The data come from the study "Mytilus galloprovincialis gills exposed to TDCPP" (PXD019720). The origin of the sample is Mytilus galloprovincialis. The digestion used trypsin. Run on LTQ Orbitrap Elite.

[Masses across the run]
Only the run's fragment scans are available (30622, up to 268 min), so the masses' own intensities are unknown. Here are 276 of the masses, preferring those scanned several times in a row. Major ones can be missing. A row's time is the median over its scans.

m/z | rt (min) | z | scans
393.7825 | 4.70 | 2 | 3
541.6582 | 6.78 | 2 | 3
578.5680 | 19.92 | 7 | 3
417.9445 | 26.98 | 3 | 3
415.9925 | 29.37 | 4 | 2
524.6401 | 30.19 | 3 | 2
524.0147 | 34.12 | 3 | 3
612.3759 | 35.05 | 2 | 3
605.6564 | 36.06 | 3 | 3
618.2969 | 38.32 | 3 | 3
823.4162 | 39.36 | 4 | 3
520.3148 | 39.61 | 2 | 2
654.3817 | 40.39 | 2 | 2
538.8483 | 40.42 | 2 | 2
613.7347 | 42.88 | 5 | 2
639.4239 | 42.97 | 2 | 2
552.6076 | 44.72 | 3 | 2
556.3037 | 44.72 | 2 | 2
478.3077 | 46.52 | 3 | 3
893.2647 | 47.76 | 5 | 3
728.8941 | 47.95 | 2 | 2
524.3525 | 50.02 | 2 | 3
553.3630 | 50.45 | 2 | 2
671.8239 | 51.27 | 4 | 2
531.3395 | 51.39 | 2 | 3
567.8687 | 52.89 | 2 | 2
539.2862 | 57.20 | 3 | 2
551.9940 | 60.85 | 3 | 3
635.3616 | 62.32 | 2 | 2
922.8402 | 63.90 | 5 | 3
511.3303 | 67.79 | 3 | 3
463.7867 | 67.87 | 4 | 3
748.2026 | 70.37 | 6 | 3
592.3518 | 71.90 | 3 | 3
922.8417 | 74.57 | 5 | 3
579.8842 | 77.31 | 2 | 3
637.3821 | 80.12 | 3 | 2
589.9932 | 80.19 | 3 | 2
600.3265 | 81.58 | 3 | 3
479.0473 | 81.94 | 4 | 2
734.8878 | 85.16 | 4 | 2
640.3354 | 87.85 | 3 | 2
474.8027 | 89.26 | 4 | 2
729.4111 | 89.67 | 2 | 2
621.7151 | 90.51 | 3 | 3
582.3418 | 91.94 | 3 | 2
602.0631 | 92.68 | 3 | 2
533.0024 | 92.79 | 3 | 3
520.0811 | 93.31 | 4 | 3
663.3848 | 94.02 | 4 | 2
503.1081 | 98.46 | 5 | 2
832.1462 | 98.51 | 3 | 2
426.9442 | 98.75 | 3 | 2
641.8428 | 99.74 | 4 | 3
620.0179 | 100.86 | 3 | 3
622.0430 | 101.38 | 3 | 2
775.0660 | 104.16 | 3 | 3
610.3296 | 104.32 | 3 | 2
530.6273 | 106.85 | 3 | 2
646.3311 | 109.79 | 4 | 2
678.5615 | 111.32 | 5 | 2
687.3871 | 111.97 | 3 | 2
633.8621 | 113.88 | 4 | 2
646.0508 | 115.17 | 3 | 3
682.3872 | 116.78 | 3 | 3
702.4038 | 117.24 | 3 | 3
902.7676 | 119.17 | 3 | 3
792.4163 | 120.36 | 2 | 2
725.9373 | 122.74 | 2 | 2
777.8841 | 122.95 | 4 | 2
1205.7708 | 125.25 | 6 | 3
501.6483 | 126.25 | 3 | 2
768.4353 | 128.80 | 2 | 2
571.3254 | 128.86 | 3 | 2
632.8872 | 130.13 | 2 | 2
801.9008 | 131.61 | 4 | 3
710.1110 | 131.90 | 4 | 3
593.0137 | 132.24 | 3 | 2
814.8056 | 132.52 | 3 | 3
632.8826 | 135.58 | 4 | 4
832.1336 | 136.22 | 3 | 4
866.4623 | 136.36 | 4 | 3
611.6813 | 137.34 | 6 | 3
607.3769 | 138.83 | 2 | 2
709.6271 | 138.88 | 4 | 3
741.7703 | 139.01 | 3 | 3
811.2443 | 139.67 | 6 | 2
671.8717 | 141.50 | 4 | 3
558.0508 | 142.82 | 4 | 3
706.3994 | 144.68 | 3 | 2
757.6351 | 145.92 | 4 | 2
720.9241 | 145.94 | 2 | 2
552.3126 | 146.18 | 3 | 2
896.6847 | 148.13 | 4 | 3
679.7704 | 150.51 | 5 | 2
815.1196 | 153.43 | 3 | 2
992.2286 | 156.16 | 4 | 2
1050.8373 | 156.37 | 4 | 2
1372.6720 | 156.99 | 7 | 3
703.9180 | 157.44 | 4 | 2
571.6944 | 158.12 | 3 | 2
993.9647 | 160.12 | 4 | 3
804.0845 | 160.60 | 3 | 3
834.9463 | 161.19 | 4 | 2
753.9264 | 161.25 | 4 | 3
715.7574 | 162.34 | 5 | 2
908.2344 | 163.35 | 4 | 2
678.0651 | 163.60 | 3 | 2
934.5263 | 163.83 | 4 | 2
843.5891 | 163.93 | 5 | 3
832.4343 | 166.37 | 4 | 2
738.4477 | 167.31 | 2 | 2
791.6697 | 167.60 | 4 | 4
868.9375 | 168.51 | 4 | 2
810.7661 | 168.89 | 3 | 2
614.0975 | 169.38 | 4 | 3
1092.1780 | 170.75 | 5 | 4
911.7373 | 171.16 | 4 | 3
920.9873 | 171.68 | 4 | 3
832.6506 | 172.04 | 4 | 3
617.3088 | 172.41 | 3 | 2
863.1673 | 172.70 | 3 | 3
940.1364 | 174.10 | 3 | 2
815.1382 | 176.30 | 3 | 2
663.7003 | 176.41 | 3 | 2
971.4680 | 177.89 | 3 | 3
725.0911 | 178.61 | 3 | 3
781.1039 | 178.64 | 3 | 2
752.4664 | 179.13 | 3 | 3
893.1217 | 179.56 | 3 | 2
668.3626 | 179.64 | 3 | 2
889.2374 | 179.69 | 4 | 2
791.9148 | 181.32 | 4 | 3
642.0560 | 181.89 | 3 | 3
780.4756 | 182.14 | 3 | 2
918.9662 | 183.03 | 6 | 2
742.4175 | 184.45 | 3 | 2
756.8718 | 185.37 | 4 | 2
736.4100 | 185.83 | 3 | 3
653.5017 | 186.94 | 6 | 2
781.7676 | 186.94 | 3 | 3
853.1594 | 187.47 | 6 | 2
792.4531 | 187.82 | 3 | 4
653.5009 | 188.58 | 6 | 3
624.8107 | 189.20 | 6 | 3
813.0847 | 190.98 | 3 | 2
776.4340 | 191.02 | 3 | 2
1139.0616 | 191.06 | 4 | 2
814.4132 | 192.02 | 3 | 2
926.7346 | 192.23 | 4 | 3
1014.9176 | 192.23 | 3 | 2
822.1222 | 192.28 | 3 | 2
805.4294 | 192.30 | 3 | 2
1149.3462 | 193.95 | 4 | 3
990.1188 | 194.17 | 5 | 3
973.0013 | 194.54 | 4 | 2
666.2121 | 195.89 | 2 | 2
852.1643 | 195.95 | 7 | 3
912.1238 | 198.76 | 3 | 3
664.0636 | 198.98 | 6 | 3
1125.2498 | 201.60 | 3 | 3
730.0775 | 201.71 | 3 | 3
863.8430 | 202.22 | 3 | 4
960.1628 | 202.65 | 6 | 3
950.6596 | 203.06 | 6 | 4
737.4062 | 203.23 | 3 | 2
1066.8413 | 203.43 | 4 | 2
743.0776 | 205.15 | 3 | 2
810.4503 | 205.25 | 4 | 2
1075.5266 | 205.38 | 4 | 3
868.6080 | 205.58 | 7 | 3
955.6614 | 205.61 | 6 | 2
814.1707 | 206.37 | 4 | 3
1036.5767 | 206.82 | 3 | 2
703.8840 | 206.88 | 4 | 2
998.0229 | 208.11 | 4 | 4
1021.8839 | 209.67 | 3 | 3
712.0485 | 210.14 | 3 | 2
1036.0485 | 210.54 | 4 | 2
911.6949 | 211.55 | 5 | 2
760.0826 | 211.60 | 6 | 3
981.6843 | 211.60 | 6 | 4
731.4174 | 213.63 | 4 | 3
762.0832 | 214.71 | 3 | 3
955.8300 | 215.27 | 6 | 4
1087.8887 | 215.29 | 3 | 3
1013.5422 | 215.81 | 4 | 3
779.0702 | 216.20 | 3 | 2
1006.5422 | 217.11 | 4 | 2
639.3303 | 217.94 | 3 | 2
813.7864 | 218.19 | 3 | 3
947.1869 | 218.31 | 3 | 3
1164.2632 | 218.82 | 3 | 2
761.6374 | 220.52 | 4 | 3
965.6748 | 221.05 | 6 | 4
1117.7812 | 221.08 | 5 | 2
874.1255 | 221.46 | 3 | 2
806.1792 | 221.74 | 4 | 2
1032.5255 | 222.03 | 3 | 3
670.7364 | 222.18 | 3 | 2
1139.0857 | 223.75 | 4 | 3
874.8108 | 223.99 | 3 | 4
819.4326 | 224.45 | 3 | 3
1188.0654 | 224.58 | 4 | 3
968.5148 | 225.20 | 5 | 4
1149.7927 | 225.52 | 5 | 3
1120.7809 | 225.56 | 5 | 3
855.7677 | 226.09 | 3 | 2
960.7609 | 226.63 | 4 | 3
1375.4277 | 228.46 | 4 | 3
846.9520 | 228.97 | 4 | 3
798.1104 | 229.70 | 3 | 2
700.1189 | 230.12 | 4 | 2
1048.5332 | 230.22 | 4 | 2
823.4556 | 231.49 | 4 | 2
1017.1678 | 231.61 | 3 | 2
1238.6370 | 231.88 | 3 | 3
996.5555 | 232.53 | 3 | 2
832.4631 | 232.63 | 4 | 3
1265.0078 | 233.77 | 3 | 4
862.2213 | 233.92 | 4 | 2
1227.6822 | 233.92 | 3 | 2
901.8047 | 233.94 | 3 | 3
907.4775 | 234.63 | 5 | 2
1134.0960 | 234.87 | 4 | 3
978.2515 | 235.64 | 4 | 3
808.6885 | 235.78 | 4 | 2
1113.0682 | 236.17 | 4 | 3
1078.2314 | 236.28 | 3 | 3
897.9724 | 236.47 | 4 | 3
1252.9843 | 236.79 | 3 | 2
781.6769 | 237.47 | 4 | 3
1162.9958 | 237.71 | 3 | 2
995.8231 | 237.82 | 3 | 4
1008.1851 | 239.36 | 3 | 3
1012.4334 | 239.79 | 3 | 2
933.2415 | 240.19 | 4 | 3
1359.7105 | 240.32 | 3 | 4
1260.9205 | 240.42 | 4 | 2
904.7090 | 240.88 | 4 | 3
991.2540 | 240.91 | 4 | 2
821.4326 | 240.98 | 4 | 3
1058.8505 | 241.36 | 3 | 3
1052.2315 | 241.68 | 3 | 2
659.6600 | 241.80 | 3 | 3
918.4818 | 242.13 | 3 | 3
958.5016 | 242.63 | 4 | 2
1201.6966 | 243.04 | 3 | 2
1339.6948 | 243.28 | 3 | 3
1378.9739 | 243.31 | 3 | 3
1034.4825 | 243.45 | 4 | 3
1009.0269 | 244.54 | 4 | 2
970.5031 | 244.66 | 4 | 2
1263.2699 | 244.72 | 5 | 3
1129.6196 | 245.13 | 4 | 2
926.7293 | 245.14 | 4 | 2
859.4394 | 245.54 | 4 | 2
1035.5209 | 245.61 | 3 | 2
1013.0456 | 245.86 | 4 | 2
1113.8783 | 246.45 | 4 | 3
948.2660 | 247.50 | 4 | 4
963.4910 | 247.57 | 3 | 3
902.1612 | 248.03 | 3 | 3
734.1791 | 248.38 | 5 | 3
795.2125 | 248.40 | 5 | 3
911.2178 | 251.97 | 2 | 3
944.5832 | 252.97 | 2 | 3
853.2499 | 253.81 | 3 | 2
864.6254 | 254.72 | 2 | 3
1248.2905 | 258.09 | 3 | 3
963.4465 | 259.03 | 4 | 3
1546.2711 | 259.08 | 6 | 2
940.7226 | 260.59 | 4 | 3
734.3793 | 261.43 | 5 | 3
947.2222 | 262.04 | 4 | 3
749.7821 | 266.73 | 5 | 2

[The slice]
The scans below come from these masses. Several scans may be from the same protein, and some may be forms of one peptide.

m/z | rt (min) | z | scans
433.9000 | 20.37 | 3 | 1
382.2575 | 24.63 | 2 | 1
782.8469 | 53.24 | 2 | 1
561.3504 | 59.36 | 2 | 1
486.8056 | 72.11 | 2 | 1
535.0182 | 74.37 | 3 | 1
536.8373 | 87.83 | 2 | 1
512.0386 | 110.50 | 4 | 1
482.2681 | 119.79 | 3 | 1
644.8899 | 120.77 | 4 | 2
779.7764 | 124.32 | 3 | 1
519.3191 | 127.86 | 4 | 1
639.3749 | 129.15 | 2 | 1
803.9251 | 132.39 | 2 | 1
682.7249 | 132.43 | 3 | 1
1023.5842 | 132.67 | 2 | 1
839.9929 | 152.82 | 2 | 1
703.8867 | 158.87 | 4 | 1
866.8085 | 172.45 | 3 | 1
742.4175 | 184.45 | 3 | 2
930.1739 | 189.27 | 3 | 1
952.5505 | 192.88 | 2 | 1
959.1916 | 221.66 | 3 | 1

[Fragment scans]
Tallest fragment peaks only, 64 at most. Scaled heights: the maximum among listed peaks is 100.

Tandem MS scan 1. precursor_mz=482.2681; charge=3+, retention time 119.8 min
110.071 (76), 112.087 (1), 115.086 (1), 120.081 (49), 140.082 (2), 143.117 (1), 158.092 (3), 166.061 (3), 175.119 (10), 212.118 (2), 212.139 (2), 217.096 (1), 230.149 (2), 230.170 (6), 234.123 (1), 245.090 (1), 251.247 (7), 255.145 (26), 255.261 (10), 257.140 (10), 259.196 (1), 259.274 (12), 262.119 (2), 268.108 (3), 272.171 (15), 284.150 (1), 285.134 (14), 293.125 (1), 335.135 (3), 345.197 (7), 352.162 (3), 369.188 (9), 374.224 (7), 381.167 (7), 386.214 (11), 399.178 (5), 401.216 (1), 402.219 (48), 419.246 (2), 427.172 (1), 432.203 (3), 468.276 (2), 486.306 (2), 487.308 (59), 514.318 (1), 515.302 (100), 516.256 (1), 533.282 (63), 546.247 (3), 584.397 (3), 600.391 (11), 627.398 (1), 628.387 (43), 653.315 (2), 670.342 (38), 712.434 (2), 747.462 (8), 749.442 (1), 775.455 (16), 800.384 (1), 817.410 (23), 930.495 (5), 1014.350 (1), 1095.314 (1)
Annotated peaks: 175.12 y1 +R, 272.17 y2 +P, 386.21 y3 +N, 533.28 y4 +F, 670.34 y5 +H, 817.41 y6 +F, 930.50 y7 +I, 345.20 b1 +(+229.16)-D, 402.22 b2 +G, 515.30 b3 +I, 628.39 b4 +I, 775.46 b5 +F, 158.09 y1-NH3, 255.15 y2-NH3, 369.19 y3-NH3, 516.26 y4-NH3, 653.32 y5-NH3, 800.38 y6-NH3, 374.22 a2, 487.31 a3, 600.39 a4, 747.46 a5, 234.12 int FN-CO, 257.14 int FH-CO, 262.12 int FN, 285.13 int FH, 399.18 int HFN, 432.20 int FHF, 546.25 int FHFN, 110.07 Imm-H, 112.09 Imm-R-NH3, 120.08 Imm-F, 230.17 whole tag
Peptide candidates:
  (+229.16)-DGIIFHFNPR: 99%
Source protein: Galectin (MGAL_10B059578, A0A8B6BXH8)

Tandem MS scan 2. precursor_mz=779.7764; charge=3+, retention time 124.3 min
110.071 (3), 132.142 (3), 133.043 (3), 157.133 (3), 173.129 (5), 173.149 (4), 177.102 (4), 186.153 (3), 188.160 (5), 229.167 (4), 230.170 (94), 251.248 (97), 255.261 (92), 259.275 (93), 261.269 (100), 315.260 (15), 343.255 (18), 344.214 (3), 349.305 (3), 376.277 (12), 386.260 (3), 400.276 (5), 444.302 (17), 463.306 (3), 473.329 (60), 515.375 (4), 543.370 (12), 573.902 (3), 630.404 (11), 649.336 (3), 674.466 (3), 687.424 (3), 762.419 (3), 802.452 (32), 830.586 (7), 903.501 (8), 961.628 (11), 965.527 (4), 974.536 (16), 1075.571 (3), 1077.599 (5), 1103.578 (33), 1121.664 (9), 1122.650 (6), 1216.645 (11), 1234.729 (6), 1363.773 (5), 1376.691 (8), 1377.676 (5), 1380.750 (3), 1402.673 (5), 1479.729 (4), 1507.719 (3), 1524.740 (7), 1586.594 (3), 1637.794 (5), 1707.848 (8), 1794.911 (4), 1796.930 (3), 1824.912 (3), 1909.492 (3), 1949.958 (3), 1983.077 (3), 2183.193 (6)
Annotated peaks: 376.28 y1 +K(+229.16), 473.33 y2 +P, 830.59 y3 +K(+229.16), 961.63 y4 +M, 1121.66 y5 +C(+57.02), 1363.77 y7 +EL, 343.26 b1 +(+229.16)-L, 444.30 b2 +T, 543.37 b3 +V, 630.40 b4 +S, 687.42 b5 +G, 802.45 b6 +D, 903.50 b7 +T, 974.54 b8 +A, 1103.58 b9 +E, 1376.69 b11 +LC(+57.02), 315.26 a1, 515.38 a3, 649.34 int C(+57.02)MK(+229.16), 762.42 int LC(+57.02)MK(+229.16), 133.04 Imm-C(cam), 230.17 whole tag
Peptide candidates:
  (+229.16)-LTVSGDTAELC(+57.02)MK(+229.16)PK(+229.16): 99%
Source protein: EF-hand domain-containing protein (MGAL_10B085288, A0A8B6FRA0)

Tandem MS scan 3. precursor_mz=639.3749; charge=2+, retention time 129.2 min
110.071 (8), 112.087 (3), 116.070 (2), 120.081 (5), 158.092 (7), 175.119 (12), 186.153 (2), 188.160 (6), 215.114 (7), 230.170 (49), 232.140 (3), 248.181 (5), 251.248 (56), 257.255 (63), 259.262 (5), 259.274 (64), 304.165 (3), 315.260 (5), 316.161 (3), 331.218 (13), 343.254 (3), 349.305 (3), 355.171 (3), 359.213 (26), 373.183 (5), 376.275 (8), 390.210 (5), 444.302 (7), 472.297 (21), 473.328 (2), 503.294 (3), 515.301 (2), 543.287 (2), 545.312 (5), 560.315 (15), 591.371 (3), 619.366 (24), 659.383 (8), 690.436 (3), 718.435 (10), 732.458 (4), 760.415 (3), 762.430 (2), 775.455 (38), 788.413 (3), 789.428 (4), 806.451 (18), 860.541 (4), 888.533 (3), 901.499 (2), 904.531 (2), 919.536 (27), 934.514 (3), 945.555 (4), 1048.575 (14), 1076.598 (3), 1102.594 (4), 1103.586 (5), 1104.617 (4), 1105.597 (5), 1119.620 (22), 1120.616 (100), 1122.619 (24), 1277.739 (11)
Annotated peaks: 175.12 y1 +R, 232.14 y2 +G, 390.21 y4 +GT, 503.29 y5 +I, 560.32 y6 +G, 659.38 y7 +V, 806.45 y8 +F, 919.54 y9 +I, 359.21 b1 +(+229.16)-E, 472.30 b2 +I, 619.37 b3 +F, 718.44 b4 +V, 775.46 b5 +G, 888.53 b6 +I, 945.56 b7 +G, 158.09 y1-NH3, 215.11 y2-NH3, 316.16 y3-NH3, 373.18 y4-NH3, 543.29 y6-NH3, 789.43 y8-NH3, 331.22 a1, 444.30 a2, 591.37 a3, 690.44 a4, 860.54 a6, 1277.74 parent, 304.17 int FVG, 112.09 Imm-R-NH3, 120.08 Imm-F, 230.17 whole tag
Peptide candidates:
  (+229.16)-EIFVGIGTGR: 99%
Source protein: Dimethylargininase (MGAL_10B057303, A0A8B6D255)

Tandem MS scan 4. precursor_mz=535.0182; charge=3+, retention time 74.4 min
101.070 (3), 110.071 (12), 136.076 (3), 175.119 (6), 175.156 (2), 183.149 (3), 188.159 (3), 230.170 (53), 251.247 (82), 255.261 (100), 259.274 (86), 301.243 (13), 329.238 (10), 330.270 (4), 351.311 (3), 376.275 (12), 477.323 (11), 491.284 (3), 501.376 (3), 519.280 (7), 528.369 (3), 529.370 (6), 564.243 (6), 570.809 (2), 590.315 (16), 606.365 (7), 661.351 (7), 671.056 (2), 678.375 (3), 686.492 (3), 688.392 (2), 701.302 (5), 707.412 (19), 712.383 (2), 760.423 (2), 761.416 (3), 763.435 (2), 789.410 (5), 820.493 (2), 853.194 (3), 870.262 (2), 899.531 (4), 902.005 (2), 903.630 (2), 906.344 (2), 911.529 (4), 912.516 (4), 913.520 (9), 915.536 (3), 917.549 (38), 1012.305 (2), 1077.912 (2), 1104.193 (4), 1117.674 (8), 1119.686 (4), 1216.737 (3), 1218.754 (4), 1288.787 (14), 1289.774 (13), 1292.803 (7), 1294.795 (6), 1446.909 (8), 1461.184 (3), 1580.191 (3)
Annotated peaks: 376.28 y1 +K(+229.16), 477.32 y2 +T, 606.37 y3 +E, 707.41 y4 +T, 820.49 y5 +I, 917.55 y6 +P, 329.24 b1 +(+229.16)-V, 686.49 b2 +K(+229.16), 899.53 y6-H2O, 301.24 a1, 230.17 whole tag
Peptide candidates:
  (+229.16)-VK(+229.16)PITETK(+229.16): 98%
Source protein: Galectin (MGAL_10B059578, A0A8B6BXH8)

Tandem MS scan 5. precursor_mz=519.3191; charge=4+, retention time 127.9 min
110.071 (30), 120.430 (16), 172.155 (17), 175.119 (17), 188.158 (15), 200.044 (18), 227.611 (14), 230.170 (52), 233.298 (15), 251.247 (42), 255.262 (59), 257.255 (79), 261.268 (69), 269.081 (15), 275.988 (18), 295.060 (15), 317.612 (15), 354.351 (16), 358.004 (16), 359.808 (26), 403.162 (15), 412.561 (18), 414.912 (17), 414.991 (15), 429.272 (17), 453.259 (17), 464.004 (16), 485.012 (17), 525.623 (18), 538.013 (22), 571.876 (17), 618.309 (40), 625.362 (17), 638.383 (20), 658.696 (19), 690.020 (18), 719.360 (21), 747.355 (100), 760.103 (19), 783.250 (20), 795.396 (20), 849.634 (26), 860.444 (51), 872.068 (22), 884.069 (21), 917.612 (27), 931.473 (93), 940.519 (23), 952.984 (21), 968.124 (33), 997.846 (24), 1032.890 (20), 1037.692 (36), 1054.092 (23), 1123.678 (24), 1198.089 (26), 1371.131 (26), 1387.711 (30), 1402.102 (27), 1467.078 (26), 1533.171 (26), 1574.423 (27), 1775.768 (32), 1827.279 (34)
Annotated peaks: 917.61 y4, 618.31 b3 +(+229.16)-VC(+57.02)E, 747.36 b4 +E, 860.44 b5 +I, 931.47 b6 +A, 719.36 a4, 230.17 whole tag
Peptide candidates:
  (+229.16)-VC(+57.02)EEIAILPSK(+229.16)K(+229.16): 90%
Source protein: Small ribosomal subunit protein eS17 (MGAL_10B054150, A0A8B6CSI5)

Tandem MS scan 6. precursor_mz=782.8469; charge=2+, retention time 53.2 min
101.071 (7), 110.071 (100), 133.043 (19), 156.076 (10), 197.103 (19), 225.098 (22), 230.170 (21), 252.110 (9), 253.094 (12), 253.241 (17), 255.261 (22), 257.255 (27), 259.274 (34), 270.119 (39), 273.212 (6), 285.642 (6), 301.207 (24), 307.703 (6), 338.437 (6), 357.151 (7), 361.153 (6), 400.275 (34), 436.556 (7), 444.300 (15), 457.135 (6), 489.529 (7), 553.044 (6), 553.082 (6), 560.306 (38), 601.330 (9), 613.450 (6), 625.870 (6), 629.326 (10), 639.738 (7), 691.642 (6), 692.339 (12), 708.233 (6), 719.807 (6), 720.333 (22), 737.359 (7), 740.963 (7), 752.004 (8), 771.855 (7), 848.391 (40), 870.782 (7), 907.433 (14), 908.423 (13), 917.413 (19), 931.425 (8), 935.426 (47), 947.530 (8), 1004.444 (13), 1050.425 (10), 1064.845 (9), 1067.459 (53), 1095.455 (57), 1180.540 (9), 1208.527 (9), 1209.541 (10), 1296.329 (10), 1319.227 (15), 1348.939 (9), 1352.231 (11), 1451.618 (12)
Annotated peaks: 270.12 y2 +HN, 357.15 y3 +S, 301.21 b1 +(+229.16)-A, 400.28 b2 +V, 560.31 b3 +C(+57.02), 720.33 b4 +C(+57.02), 848.39 b5 +Q, 935.43 b6 +S, 1095.46 b7 +C(+57.02), 252.11 y2-H2O, 253.09 y2-NH3, 917.41 b6-H2O, 273.21 a1, 692.34 a4, 907.43 a6, 1067.46 a7, 197.10 int SH-CO, 225.10 int SH, 361.15 int SC(+57.02)L, 101.07 Imm-Q, 110.07 Imm-H, 133.04 Imm-C(cam), 230.17 whole tag
Peptide candidates:
  (+229.16)-AVC(+57.02)C(+57.02)QSC(+57.02)LSHN: 99%
Source protein: PLAC domain-containing protein (MGAL_10B015494, A0A8B6BF67)

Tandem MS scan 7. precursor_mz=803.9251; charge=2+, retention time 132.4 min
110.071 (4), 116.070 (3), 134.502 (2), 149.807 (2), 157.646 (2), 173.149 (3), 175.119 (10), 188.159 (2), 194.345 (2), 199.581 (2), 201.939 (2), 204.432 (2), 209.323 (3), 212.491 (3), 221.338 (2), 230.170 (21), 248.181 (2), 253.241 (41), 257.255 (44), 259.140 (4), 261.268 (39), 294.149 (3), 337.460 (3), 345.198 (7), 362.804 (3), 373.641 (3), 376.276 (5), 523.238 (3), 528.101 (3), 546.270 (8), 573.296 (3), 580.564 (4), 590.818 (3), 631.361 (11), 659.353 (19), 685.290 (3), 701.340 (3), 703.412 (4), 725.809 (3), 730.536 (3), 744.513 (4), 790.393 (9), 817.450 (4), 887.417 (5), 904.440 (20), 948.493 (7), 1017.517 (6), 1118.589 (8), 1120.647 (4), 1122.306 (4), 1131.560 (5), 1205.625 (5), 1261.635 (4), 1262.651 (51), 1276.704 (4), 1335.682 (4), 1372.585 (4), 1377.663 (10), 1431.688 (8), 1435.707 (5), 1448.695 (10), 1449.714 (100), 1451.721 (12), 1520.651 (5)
Annotated peaks: 175.12 y1 +R, 703.41 y7, 817.45 y8 +N, 948.49 y9 +M, 1118.59 y11 +GI, 1205.63 y12 +S, 1262.65 y13 +G, 345.20 b1 +(+229.16)-D, 546.27 b4 +GSG, 659.35 b5 +I, 790.39 b6 +M, 904.44 b7 +N, 1017.52 b8 +L, 1131.56 b10 +GG, 259.14 y2-NH3, 573.30 y6-NH3, 887.42 b7-NH3, 631.36 a5, 230.17 whole tag
Peptide candidates:
  (+229.16)-DGSGIMNLGGSLTR: 99%
Source protein: F-actin-capping protein subunit beta (MGAL_10B051770, A0A8B6EAL5)

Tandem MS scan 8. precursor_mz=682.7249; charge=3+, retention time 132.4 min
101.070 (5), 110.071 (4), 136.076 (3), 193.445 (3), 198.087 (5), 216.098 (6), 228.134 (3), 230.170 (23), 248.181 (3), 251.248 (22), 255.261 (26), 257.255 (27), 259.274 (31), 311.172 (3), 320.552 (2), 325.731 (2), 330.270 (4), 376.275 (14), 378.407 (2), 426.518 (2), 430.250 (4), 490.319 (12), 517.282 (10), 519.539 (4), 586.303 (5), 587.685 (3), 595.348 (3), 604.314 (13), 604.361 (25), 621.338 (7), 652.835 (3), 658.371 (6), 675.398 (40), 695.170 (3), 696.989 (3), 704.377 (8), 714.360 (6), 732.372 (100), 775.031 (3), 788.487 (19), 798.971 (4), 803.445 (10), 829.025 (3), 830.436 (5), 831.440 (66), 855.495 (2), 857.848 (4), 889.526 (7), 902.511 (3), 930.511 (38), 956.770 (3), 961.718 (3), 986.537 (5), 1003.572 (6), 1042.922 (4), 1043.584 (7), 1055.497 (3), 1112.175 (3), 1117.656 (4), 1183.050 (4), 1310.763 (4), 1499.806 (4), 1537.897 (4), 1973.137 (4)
Annotated peaks: 376.28 y1 +K(+229.16), 490.32 y2 +N, 604.36 y3 +N, 675.40 y4 +A, 788.49 y5 +L, 889.53 y6 +T, 1003.57 y7 +N, 430.25 b2 +(+229.16)-AE, 517.28 b3 +S, 604.31 b4 +S, 732.37 b5 +Q, 831.44 b6 +V, 930.51 b7 +V, 1043.58 b8 +L, 658.37 y4-NH3, 586.30 b4-H2O, 714.36 b5-H2O, 704.38 a5, 803.45 a6, 902.51 a7, 198.09 int SQ-H2O, 216.10 int SQ, 228.13 int QV, 101.07 Imm-Q, 230.17 whole tag
Peptide candidates:
  (+229.16)-AESSQVVLNTLANNK(+229.16): 99%
Source protein: Galectin (MGAL_10B059578, A0A8B6BXH8)

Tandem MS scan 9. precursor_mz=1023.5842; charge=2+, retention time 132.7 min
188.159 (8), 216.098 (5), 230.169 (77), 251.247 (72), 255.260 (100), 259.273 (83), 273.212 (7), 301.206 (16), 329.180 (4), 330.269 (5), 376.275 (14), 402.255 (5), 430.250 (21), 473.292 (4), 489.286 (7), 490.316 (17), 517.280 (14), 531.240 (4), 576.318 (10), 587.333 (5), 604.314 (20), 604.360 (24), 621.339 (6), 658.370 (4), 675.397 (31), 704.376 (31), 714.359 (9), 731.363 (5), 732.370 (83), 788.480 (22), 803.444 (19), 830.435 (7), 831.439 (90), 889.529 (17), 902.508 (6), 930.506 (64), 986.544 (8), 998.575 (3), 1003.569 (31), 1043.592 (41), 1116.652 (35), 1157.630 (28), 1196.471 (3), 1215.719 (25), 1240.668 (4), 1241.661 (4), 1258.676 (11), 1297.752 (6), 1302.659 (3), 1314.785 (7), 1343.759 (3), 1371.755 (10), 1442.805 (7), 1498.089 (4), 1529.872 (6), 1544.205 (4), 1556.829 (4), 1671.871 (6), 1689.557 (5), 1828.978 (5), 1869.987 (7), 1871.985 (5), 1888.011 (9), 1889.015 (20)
Same neutral mass as scan 8, in a different charge state and at about the same time. Recurring here: that scan's b8, y1, y2, y3, y4, y5, y6 and y7.
Annotated peaks: 376.28 y1 +K(+229.16), 490.32 y2 +N, 604.36 y3 +N, 675.40 y4 +A, 788.48 y5 +L, 889.53 y6 +T, 1003.57 y7 +N, 1116.65 y8 +L, 1215.72 y9 +V, 1314.79 y10 +V, 1529.87 y12 +SQ, 301.21 b1 +(+229.16)-A, 430.25 b2 +E, 517.28 b3 +S, 604.31 b4 +S, 732.37 b5 +Q, 831.44 b6 +V, 930.51 b7 +V, 1043.59 b8 +L, 1157.63 b9 +N, 1258.68 b10 +T, 1371.76 b11 +L, 1442.81 b12 +A, 1556.83 b13 +N, 473.29 y2-NH3, 587.33 y3-NH3, 658.37 y4-NH3, 986.54 y7-NH3, 1297.75 y10-NH3, 714.36 b5-H2O, 1240.67 b10-H2O, 1241.66 b10-NH3, 273.21 a1, 402.26 a2, 489.29 a3, 576.32 a4, 704.38 a5, 803.44 a6, 902.51 a7, 1343.76 a11, 216.10 int SQ, 329.18 int LNT, 230.17 whole tag
Peptide candidates:
  (+229.16)-AESSQVVLNTLANNK(+229.16): 99%
Source protein: Galectin (MGAL_10B059578, A0A8B6BXH8)

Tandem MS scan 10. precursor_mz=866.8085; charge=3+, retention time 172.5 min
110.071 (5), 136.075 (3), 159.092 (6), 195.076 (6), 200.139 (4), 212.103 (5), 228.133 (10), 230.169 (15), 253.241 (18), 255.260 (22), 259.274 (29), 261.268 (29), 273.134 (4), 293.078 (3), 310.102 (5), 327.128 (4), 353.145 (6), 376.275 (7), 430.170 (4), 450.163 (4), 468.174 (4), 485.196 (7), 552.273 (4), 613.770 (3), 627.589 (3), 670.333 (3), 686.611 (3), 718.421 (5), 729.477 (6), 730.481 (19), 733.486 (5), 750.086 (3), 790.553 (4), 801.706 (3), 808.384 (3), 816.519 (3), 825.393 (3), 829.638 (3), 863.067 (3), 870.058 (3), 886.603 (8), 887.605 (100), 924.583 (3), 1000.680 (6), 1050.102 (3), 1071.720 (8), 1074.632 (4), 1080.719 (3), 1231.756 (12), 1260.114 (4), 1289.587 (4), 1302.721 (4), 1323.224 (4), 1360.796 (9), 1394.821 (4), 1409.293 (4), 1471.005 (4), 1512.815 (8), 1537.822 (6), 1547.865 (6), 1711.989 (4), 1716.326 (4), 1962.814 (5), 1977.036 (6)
Annotated peaks: 376.28 y1 +K(+229.16), 790.55 y3 +GK(+229.16), 887.61 y4 +P, 1000.68 y5 +I, 1071.72 y6 +A, 1231.76 y7 +C(+57.02), 1360.80 y8 +E, 212.10 b2 +NP, 327.13 b3 +D, 485.20 b5 +GT, 195.08 b2-NH3, 310.10 b3-NH3, 468.17 b5-NH3, 808.38 b8-NH3, 430.17 int NWE, 159.09 Imm-W, 230.17 whole tag
Peptide candidates:
  NPDGTLNLLNWEC(+57.02)AIPGK(+229.16)K(+229.16): 99%
Source protein: Ubiquitin-conjugating enzyme E2 I (MGAL_10B041053, A0A8B6GQJ3)

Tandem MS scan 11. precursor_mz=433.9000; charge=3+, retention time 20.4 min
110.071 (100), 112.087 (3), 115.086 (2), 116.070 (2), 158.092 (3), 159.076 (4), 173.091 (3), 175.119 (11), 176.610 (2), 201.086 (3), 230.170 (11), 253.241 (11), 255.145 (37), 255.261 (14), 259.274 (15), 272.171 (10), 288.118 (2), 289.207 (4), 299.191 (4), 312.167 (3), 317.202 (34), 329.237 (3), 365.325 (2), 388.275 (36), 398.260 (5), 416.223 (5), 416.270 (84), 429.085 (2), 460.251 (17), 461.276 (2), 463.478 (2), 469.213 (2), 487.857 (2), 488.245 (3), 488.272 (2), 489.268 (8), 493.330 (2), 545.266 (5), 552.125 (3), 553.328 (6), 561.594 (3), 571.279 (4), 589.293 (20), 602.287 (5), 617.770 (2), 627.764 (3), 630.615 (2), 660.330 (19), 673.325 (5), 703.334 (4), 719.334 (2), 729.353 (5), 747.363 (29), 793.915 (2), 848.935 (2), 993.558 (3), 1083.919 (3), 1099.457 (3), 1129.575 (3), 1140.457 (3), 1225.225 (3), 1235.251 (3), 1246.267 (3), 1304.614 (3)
Annotated peaks: 175.12 y1 +R, 272.17 y2 +P, 460.25 y4 +ST, 589.29 y5 +E, 660.33 y6 +A, 747.36 y7 +S, 317.20 b1 +(+229.16)-S, 416.27 b2 +V, 553.33 b3 +H, 158.09 y1-NH3, 255.15 y2-NH3, 571.28 y5-H2O, 729.35 y7-H2O, 398.26 b2-H2O, 289.21 a1, 388.28 a2, 159.08 int SA, 173.09 int AE-CO, 201.09 int AE, 288.12 int SAE, 110.07 Imm-H, 112.09 Imm-R-NH3, 230.17 whole tag
Peptide candidates:
  (+229.16)-SVHSAESTPR: 99%
Source protein: EF-hand domain-containing protein (MGAL_10B085288, A0A8B6FRA0)

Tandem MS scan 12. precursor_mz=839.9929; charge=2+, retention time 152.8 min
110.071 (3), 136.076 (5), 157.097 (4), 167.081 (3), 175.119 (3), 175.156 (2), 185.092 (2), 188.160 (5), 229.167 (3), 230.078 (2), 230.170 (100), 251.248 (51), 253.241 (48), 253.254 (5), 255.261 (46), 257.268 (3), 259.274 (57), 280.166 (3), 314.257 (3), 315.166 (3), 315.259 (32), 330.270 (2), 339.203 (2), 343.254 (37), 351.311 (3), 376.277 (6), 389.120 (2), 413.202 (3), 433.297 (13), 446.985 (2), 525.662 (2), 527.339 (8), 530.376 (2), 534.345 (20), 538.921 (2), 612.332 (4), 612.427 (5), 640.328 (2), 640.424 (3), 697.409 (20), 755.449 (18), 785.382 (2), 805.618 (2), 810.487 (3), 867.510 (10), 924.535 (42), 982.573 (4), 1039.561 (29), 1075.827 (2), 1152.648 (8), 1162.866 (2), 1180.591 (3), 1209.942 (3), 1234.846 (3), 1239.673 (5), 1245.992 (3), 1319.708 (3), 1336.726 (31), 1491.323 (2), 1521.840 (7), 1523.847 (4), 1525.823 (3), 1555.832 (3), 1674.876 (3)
Annotated peaks: 376.28 y1 +K(+229.16), 433.30 y2 +G, 534.35 y3 +T, 697.41 y4 +Y, 810.49 y5 +I, 867.51 y6 +G, 924.54 y7 +G, 1039.56 y8 +N(+0.98), 1152.65 y9 +L, 1239.67 y10 +S, 1336.73 y11 +P, 343.25 b1 +(+229.16)-L, 527.34 b3 +PS, 640.42 b4 +L, 755.45 b5 +N(+0.98), 982.57 b8 +GGI, 1319.71 y11-NH3, 315.26 a1, 612.43 a4, 157.10 int PS-CO, 167.08 int PS-H2O, 185.09 int PS, 230.08 int N(+0.98)GG, 413.20 int PSLN(+0.98), 136.08 Imm-Y, 230.17 whole tag
Peptide candidates:
  (+229.16)-LPSLN(+0.98)GGIYTGK(+229.16): 99%
Source protein: EF-hand domain-containing protein (MGAL_10B085288, A0A8B6FRA0)

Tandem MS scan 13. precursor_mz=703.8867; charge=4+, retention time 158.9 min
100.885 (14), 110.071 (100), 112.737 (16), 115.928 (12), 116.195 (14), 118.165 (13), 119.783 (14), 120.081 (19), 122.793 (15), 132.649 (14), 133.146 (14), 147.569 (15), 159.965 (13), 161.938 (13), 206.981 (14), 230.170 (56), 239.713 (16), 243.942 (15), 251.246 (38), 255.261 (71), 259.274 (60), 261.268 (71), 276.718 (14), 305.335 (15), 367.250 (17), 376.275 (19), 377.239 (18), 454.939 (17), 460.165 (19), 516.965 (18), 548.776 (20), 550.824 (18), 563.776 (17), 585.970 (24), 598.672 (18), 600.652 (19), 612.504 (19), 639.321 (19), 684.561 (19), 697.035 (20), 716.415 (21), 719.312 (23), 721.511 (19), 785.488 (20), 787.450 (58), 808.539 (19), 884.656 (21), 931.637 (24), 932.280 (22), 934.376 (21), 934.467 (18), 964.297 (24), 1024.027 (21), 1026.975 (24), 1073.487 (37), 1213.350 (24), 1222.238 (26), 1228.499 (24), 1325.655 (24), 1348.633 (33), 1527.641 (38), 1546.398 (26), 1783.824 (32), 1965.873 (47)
Annotated peaks: no assignments
Peptide candidates: not identified

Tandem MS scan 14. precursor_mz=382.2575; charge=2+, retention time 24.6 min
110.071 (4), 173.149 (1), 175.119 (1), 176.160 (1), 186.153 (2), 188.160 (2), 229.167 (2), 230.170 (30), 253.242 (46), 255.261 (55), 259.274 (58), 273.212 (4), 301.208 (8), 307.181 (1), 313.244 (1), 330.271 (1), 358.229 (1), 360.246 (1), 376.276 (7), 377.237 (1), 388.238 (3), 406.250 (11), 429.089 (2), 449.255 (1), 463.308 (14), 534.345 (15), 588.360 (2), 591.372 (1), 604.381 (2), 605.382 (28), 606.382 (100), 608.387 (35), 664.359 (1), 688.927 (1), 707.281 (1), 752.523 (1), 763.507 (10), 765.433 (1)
Annotated peaks: no assignments
Peptide candidates: unknown

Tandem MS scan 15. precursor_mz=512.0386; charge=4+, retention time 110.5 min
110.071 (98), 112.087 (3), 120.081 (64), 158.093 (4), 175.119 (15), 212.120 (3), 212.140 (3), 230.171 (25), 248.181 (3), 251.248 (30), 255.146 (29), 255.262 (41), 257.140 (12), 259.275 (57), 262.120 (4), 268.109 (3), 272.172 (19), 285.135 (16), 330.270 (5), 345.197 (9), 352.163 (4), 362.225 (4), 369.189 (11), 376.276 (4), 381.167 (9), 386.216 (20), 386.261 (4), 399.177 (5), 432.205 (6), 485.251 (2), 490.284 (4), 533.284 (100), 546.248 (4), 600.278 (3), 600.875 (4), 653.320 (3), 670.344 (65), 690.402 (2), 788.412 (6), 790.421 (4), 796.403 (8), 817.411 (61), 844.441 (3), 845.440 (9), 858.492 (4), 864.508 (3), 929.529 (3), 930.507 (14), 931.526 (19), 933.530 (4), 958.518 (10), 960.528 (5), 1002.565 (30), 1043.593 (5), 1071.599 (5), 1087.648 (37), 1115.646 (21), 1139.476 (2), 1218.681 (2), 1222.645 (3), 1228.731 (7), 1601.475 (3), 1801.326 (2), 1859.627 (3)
Relative to scan 1, this peptide measures about 600.34 Da heavier. Recurring here: that scan's b1, y1, y2, y3, y4, y5 and y6. Moved by the same mass: scan 1's b2 to 1002.57 (b5 here), b3 to 1115.65 (b6 here), b4 to 1228.73 (b7 here).
Annotated peaks: 175.12 y1 +R, 272.17 y2 +P, 386.22 y3 +N, 533.28 y4 +F, 670.34 y5 +H, 817.41 y6 +F, 345.20 b1 +(+229.16)-D, 1002.57 b5, 1115.65 b6 +I, 1228.73 b7 +I, 158.09 y1-NH3, 255.15 y2-NH3, 369.19 y3-NH3, 653.32 y5-NH3, 1087.65 a6, 257.14 int FH-CO, 262.12 int FN, 285.14 int FH, 399.18 int HFN, 432.21 int FHF, 546.25 int FHFN, 110.07 Imm-H, 112.09 Imm-R-NH3, 120.08 Imm-F, 230.17 whole tag
Peptide candidates:
  (+229.16)-DQK(+229.16)DGIIFHFNPR: 99%
Source protein: Galectin (MGAL_10B059578, A0A8B6BXH8)

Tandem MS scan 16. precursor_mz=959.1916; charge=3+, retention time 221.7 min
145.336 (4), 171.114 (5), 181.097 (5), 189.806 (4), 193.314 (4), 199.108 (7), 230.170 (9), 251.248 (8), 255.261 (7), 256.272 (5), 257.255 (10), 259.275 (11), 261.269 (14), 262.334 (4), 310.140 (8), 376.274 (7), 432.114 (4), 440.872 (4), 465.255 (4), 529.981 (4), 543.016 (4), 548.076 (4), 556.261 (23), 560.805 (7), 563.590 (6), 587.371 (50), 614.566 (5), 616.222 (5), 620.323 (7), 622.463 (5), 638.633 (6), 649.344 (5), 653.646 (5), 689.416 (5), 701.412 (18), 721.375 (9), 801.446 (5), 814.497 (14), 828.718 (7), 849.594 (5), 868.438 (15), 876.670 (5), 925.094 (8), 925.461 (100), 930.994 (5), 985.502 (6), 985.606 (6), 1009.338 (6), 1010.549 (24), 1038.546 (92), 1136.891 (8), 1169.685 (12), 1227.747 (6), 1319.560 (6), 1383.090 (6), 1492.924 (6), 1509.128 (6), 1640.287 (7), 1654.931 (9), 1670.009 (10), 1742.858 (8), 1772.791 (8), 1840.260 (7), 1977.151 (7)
Annotated peaks: 376.27 y1 +K(+229.16), 587.37 y3 +PN, 701.41 y4 +N, 814.50 y5 +I, 1169.69 y10, 620.32 b3 +(+229.16)-DQF, 721.38 b4 +T, 868.44 b5 +F, 925.46 b6 +G, 1038.55 b7 +I, 1010.55 a7, 171.11 int GI, 181.10 int PT-H2O, 199.11 int PT, 556.26 int PTELD, 230.17 whole tag
Peptide candidates:
  (+229.16)-DQFTFGIPTELDIGAGGLINPNK(+229.16): 90%
Source protein: EF-hand domain-containing protein (MGAL_10B085288, A0A8B6FRA0)

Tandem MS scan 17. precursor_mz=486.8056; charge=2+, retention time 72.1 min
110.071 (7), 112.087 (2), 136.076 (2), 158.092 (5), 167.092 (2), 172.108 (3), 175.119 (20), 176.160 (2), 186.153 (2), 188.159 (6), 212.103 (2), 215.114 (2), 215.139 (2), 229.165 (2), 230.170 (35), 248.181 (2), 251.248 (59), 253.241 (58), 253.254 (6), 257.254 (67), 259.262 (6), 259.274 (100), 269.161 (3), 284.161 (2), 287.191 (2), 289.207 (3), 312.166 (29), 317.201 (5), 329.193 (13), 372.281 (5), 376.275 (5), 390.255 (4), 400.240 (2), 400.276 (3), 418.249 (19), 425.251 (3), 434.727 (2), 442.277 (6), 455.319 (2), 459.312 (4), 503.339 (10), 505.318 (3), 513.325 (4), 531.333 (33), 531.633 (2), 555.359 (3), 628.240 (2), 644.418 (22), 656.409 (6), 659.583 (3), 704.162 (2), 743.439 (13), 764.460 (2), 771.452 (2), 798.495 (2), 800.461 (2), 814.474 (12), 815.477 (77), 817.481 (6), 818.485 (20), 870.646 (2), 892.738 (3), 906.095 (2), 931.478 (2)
Annotated peaks: 175.12 y1 +R, 329.19 y3 +PG, 442.28 y4 +L, 555.36 y5 +I, 656.41 y6 +T, 317.20 b1 +(+229.16)-S, 418.25 b2 +T, 531.33 b3 +I, 644.42 b4 +L, 798.50 b6 +PG, 158.09 y1-NH3, 215.11 y2-NH3, 312.17 y3-NH3, 425.25 y4-NH3, 400.24 b2-H2O, 513.33 b3-H2O, 289.21 a1, 390.26 a2, 503.34 a3, 112.09 Imm-R-NH3, 230.17 whole tag
Peptide candidates:
  (+229.16)-STILPGR: 99%
Source protein: P/Homo B domain-containing protein (MGAL_10B091026, A0A8B6F6W8)

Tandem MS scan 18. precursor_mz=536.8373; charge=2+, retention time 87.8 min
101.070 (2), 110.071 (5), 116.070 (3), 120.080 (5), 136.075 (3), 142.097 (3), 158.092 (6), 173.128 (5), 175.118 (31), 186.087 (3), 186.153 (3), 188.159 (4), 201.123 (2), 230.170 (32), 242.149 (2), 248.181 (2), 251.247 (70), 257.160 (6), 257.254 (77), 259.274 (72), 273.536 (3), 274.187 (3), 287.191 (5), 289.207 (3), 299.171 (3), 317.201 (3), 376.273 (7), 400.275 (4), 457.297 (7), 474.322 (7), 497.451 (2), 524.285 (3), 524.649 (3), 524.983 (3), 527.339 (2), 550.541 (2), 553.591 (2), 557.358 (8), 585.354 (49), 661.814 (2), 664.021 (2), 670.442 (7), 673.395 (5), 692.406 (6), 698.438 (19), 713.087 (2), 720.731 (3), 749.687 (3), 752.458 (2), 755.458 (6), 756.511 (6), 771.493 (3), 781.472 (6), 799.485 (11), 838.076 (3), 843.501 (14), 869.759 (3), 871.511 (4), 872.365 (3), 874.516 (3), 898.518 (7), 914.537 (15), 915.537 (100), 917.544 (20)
Annotated peaks: 175.12 y1 +R, 274.19 y2 +V, 673.40 y6, 287.19 b1 +(+229.16)-G, 400.28 b2 +L, 457.30 b3 +G, 585.35 b4 +Q, 698.44 b5 +I, 799.49 b6 +T, 158.09 y1-NH3, 257.16 y2-NH3, 781.47 b6-H2O, 557.36 a4, 670.44 a5, 771.49 a6, 299.17 int LGQ, 101.07 Imm-Q, 230.17 whole tag
Peptide candidates:
  (+229.16)-GLGQITVR: 99%
Source protein: Copine-8 (MGAL_10B008809, A0A8B6FRD8)

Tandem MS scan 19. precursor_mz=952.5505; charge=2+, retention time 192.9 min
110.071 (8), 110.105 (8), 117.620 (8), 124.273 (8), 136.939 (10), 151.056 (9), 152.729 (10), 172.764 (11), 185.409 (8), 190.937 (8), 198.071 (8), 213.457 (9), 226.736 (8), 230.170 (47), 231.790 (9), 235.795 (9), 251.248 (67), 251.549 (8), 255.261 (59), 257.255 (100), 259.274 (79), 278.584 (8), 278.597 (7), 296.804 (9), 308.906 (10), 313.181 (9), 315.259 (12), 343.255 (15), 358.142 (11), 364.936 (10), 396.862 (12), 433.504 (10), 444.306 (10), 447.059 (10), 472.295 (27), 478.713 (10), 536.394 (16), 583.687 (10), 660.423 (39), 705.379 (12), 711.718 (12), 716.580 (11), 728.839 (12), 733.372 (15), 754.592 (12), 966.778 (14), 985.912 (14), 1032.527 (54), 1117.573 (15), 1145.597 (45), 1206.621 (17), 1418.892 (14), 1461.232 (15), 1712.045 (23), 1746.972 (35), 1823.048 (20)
Annotated peaks: 660.42 y5, 343.26 b1 +(+229.16)-L, 472.30 b2 +E, 733.37 b4 +C(+57.02)T, 1032.53 b7 +LGE, 1145.60 b8 +I, 315.26 a1, 444.31 a2, 705.38 a4, 230.17 whole tag
Peptide candidates:
  (+229.16)-LEC(+57.02)TLGEIVGLGGK(+229.16): 90%
Source protein: Copine-8 (MGAL_10B008809, A0A8B6FRD8)

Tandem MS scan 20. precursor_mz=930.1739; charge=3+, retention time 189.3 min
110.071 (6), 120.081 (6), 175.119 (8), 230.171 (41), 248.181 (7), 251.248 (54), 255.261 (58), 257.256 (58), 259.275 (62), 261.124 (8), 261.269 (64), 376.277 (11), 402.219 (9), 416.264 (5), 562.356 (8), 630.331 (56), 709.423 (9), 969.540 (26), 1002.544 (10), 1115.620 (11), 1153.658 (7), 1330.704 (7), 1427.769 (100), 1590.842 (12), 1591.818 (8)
Annotated peaks: 175.12 y1 +R, 416.26 y3 +QI, 1002.54 y8, 1115.62 y9 +I, 1330.70 y11 +SQ, 1427.77 y12 +P, 1590.84 y13 +Y, 402.22 b2 +(+229.16)-GD, 630.33 b4 +LD, 230.17 whole tag
Peptide candidates:
  (+229.16)-GDLDPNK(+229.16)YPSQILC(+57.02)LAEQIR: 90%
Source protein: Cytoplasmic dynein 2 heavy chain 1 (MGAL_10B034164, A0A8B6GUP3)

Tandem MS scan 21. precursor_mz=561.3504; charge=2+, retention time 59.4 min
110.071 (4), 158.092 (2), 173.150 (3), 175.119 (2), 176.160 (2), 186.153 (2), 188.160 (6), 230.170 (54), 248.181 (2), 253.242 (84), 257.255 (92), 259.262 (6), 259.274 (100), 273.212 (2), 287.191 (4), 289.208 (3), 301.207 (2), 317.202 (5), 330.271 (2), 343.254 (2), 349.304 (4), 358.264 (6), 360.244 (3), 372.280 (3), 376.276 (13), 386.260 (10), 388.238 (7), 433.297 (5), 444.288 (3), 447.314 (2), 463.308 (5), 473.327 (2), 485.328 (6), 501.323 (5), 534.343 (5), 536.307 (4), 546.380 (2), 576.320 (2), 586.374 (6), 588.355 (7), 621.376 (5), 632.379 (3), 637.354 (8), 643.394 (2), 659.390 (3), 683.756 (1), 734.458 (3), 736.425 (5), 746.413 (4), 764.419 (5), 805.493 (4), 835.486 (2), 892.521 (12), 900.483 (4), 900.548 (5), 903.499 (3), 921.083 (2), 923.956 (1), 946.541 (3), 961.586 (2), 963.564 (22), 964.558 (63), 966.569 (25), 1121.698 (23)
Annotated peaks: 376.28 y1 +K(+229.16), 463.31 y2 +S, 534.34 y3 +A, 621.38 y4 +S, 734.46 y5 +L, 805.49 y6 +A, 317.20 b1 +(+229.16)-S, 388.24 b2 +A, 501.32 b3 +L, 588.36 b4 +S, 659.39 b5 +A, 746.41 b6 +S, 358.26 y1-H2O, 289.21 a1, 360.24 a2, 473.33 a3, 1121.70 parent, 230.17 whole tag
Peptide candidates:
  (+229.16)-SALSASK(+229.16): 90%
Source protein: LIM zinc-binding domain-containing protein (MGAL_10B024771, A0A8B6G3C6)

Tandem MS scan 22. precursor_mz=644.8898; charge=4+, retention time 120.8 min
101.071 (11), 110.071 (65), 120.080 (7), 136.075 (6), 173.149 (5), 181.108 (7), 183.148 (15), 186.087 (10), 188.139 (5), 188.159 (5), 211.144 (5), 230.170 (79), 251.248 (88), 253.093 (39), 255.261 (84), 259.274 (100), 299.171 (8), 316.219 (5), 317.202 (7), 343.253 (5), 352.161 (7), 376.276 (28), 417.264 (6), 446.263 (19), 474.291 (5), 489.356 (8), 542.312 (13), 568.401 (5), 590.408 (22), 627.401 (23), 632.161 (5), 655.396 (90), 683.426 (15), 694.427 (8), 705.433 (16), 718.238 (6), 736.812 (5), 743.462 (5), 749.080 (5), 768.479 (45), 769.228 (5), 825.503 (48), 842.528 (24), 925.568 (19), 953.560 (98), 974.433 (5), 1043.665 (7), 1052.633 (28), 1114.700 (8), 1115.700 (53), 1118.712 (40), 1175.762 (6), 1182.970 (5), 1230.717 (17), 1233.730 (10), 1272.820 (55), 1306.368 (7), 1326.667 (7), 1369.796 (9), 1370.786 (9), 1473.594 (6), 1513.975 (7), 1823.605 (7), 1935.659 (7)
Annotated peaks: 376.28 y1 +K(+229.16), 489.36 y2 +L, 590.41 y3 +T, 705.43 y4 +D, 1272.82 y7 +PIK(+229.16), 694.43 y8++ +D, 317.20 b1 +(+229.16)-S, 542.31 b3 +QP, 655.40 b4 +I, 768.48 b5 +L, 825.50 b6 +G, 953.56 b7 +Q, 1052.63 b8 +V, 417.26 a2, 627.40 a4, 925.57 a7, 299.17 int LGQ, 352.16 int VHD, 568.40 int PIK(+229.16), 683.43 int DPIK(+229.16), 101.07 Imm-Q, 110.07 Imm-H, 230.17 whole tag
Peptide candidates:
  (+229.16)-SQPILGQVHDPIK(+229.16)DTLK(+229.16): 99%
Source protein: EF-hand domain-containing protein (MGAL_10B085288, A0A8B6FRA0)

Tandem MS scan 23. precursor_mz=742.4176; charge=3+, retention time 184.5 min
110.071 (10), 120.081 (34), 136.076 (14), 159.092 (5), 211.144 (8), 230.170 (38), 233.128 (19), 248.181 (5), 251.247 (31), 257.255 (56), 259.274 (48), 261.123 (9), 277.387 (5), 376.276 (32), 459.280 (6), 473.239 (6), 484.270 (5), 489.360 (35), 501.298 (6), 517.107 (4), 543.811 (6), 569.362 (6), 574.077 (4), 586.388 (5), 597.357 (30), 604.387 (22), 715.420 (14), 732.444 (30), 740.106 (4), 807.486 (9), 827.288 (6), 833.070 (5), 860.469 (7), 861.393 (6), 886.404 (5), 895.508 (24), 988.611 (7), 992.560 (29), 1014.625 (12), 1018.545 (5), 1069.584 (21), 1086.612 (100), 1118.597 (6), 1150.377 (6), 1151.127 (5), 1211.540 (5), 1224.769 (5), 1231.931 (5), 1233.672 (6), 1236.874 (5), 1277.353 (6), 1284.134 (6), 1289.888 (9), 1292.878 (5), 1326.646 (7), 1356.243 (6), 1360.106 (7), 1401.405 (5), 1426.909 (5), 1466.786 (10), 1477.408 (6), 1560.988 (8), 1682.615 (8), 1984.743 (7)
Annotated peaks: 376.28 y1 +K(+229.16), 489.36 y2 +L, 604.39 y3 +D, 732.44 y4 +Q, 895.51 y5 +Y, 992.56 y6 +P, 501.30 b2 +(+229.16)-DR, 1086.61 b7, 543.81 b7++, 1233.67 b8 +F, 715.42 y4-NH3, 484.27 b2-NH3, 597.36 b3-NH3, 807.49 b5-NH3, 1069.58 b7-NH3, 586.39 a3, 211.14 int IP, 233.13 int PY-CO, 261.12 int PY, 473.24 int PLFD, 120.08 Imm-F, 136.08 Imm-Y, 230.17 whole tag
Peptide candidates:
  (+229.16)-DRIPLFDFPYQDLK(+229.16): 99%
Source protein: Hemicentin (MGAL_10B080493, A0A8B6D6P0)

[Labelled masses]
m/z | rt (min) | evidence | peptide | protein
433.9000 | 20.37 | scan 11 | (+229.16)-SVHSAESTPR | EF-hand domain-containing protein (A0A8B6FRA0)
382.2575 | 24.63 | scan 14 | unknown | -
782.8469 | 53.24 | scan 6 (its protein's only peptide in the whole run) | (+229.16)-AVC(+57.02)C(+57.02)QSC(+57.02)LSHN | PLAC domain-containing protein (A0A8B6BF67) (rests on one peptide)
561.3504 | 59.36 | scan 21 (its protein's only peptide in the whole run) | (+229.16)-SALSASK(+229.16) | LIM zinc-binding domain-containing protein (A0A8B6G3C6) (rests on one peptide)
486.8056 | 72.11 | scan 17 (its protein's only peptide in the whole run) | (+229.16)-STILPGR | P/Homo B domain-containing protein (A0A8B6F6W8) (rests on one peptide)
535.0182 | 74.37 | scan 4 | (+229.16)-VK(+229.16)PITETK(+229.16) | Galectin (A0A8B6BXH8)
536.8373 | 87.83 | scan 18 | (+229.16)-GLGQITVR | Copine-8 (A0A8B6FRD8)
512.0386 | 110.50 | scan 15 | (+229.16)-DQK(+229.16)DGIIFHFNPR | Galectin (A0A8B6BXH8)
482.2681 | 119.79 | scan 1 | (+229.16)-DGIIFHFNPR | Galectin (A0A8B6BXH8)
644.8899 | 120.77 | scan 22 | (+229.16)-SQPILGQVHDPIK(+229.16)DTLK(+229.16) | EF-hand domain-containing protein (A0A8B6FRA0)
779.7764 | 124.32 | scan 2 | (+229.16)-LTVSGDTAELC(+57.02)MK(+229.16)PK(+229.16) | EF-hand domain-containing protein (A0A8B6FRA0)
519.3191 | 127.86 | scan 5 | (+229.16)-VC(+57.02)EEIAILPSK(+229.16)K(+229.16) | Small ribosomal subunit protein eS17 (A0A8B6CSI5)
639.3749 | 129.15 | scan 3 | (+229.16)-EIFVGIGTGR | Dimethylargininase (A0A8B6D255)
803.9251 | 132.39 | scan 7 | (+229.16)-DGSGIMNLGGSLTR | F-actin-capping protein subunit beta (A0A8B6EAL5)
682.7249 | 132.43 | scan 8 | (+229.16)-AESSQVVLNTLANNK(+229.16) | Galectin (A0A8B6BXH8)
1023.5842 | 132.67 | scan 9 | (+229.16)-AESSQVVLNTLANNK(+229.16) | Galectin (A0A8B6BXH8)
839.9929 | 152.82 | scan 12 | (+229.16)-LPSLN(+0.98)GGIYTGK(+229.16) | EF-hand domain-containing protein (A0A8B6FRA0)
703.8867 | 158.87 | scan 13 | unknown | -
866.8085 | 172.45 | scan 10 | NPDGTLNLLNWEC(+57.02)AIPGK(+229.16)K(+229.16) | Ubiquitin-conjugating enzyme E2 I (A0A8B6GQJ3)
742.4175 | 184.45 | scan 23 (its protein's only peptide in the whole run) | (+229.16)-DRIPLFDFPYQDLK(+229.16) | Hemicentin (A0A8B6D6P0) (rests on one peptide)
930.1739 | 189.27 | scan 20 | (+229.16)-GDLDPNK(+229.16)YPSQILC(+57.02)LAEQIR | Cytoplasmic dynein 2 heavy chain 1 (A0A8B6GUP3)
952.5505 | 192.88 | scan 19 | (+229.16)-LEC(+57.02)TLGEIVGLGGK(+229.16) | Copine-8 (A0A8B6FRD8)
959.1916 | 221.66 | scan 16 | (+229.16)-DQFTFGIPTELDIGAGGLINPNK(+229.16) | EF-hand domain-containing protein (A0A8B6FRA0)

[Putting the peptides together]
- Scans 1, 4, 8, 9 and 15: 4 peptides of Galectin (MGAL_10B059578, A0A8B6BXH8). These scans cover residues 48-75 and 101-108 of its 145 residues.
- Scans 2, 11, 12, 16 and 22: 5 peptides of EF-hand domain-containing protein (MGAL_10B085288, A0A8B6FRA0). These scans cover residues 9-20, 34-48, 151-173, 260-276 and 430-439 of its 589 residues.
- Scans 18 and 19: 2 peptides of Copine-8 (MGAL_10B008809, A0A8B6FRD8). These scans cover residues 106-119 and 129-136 of its 674 residues.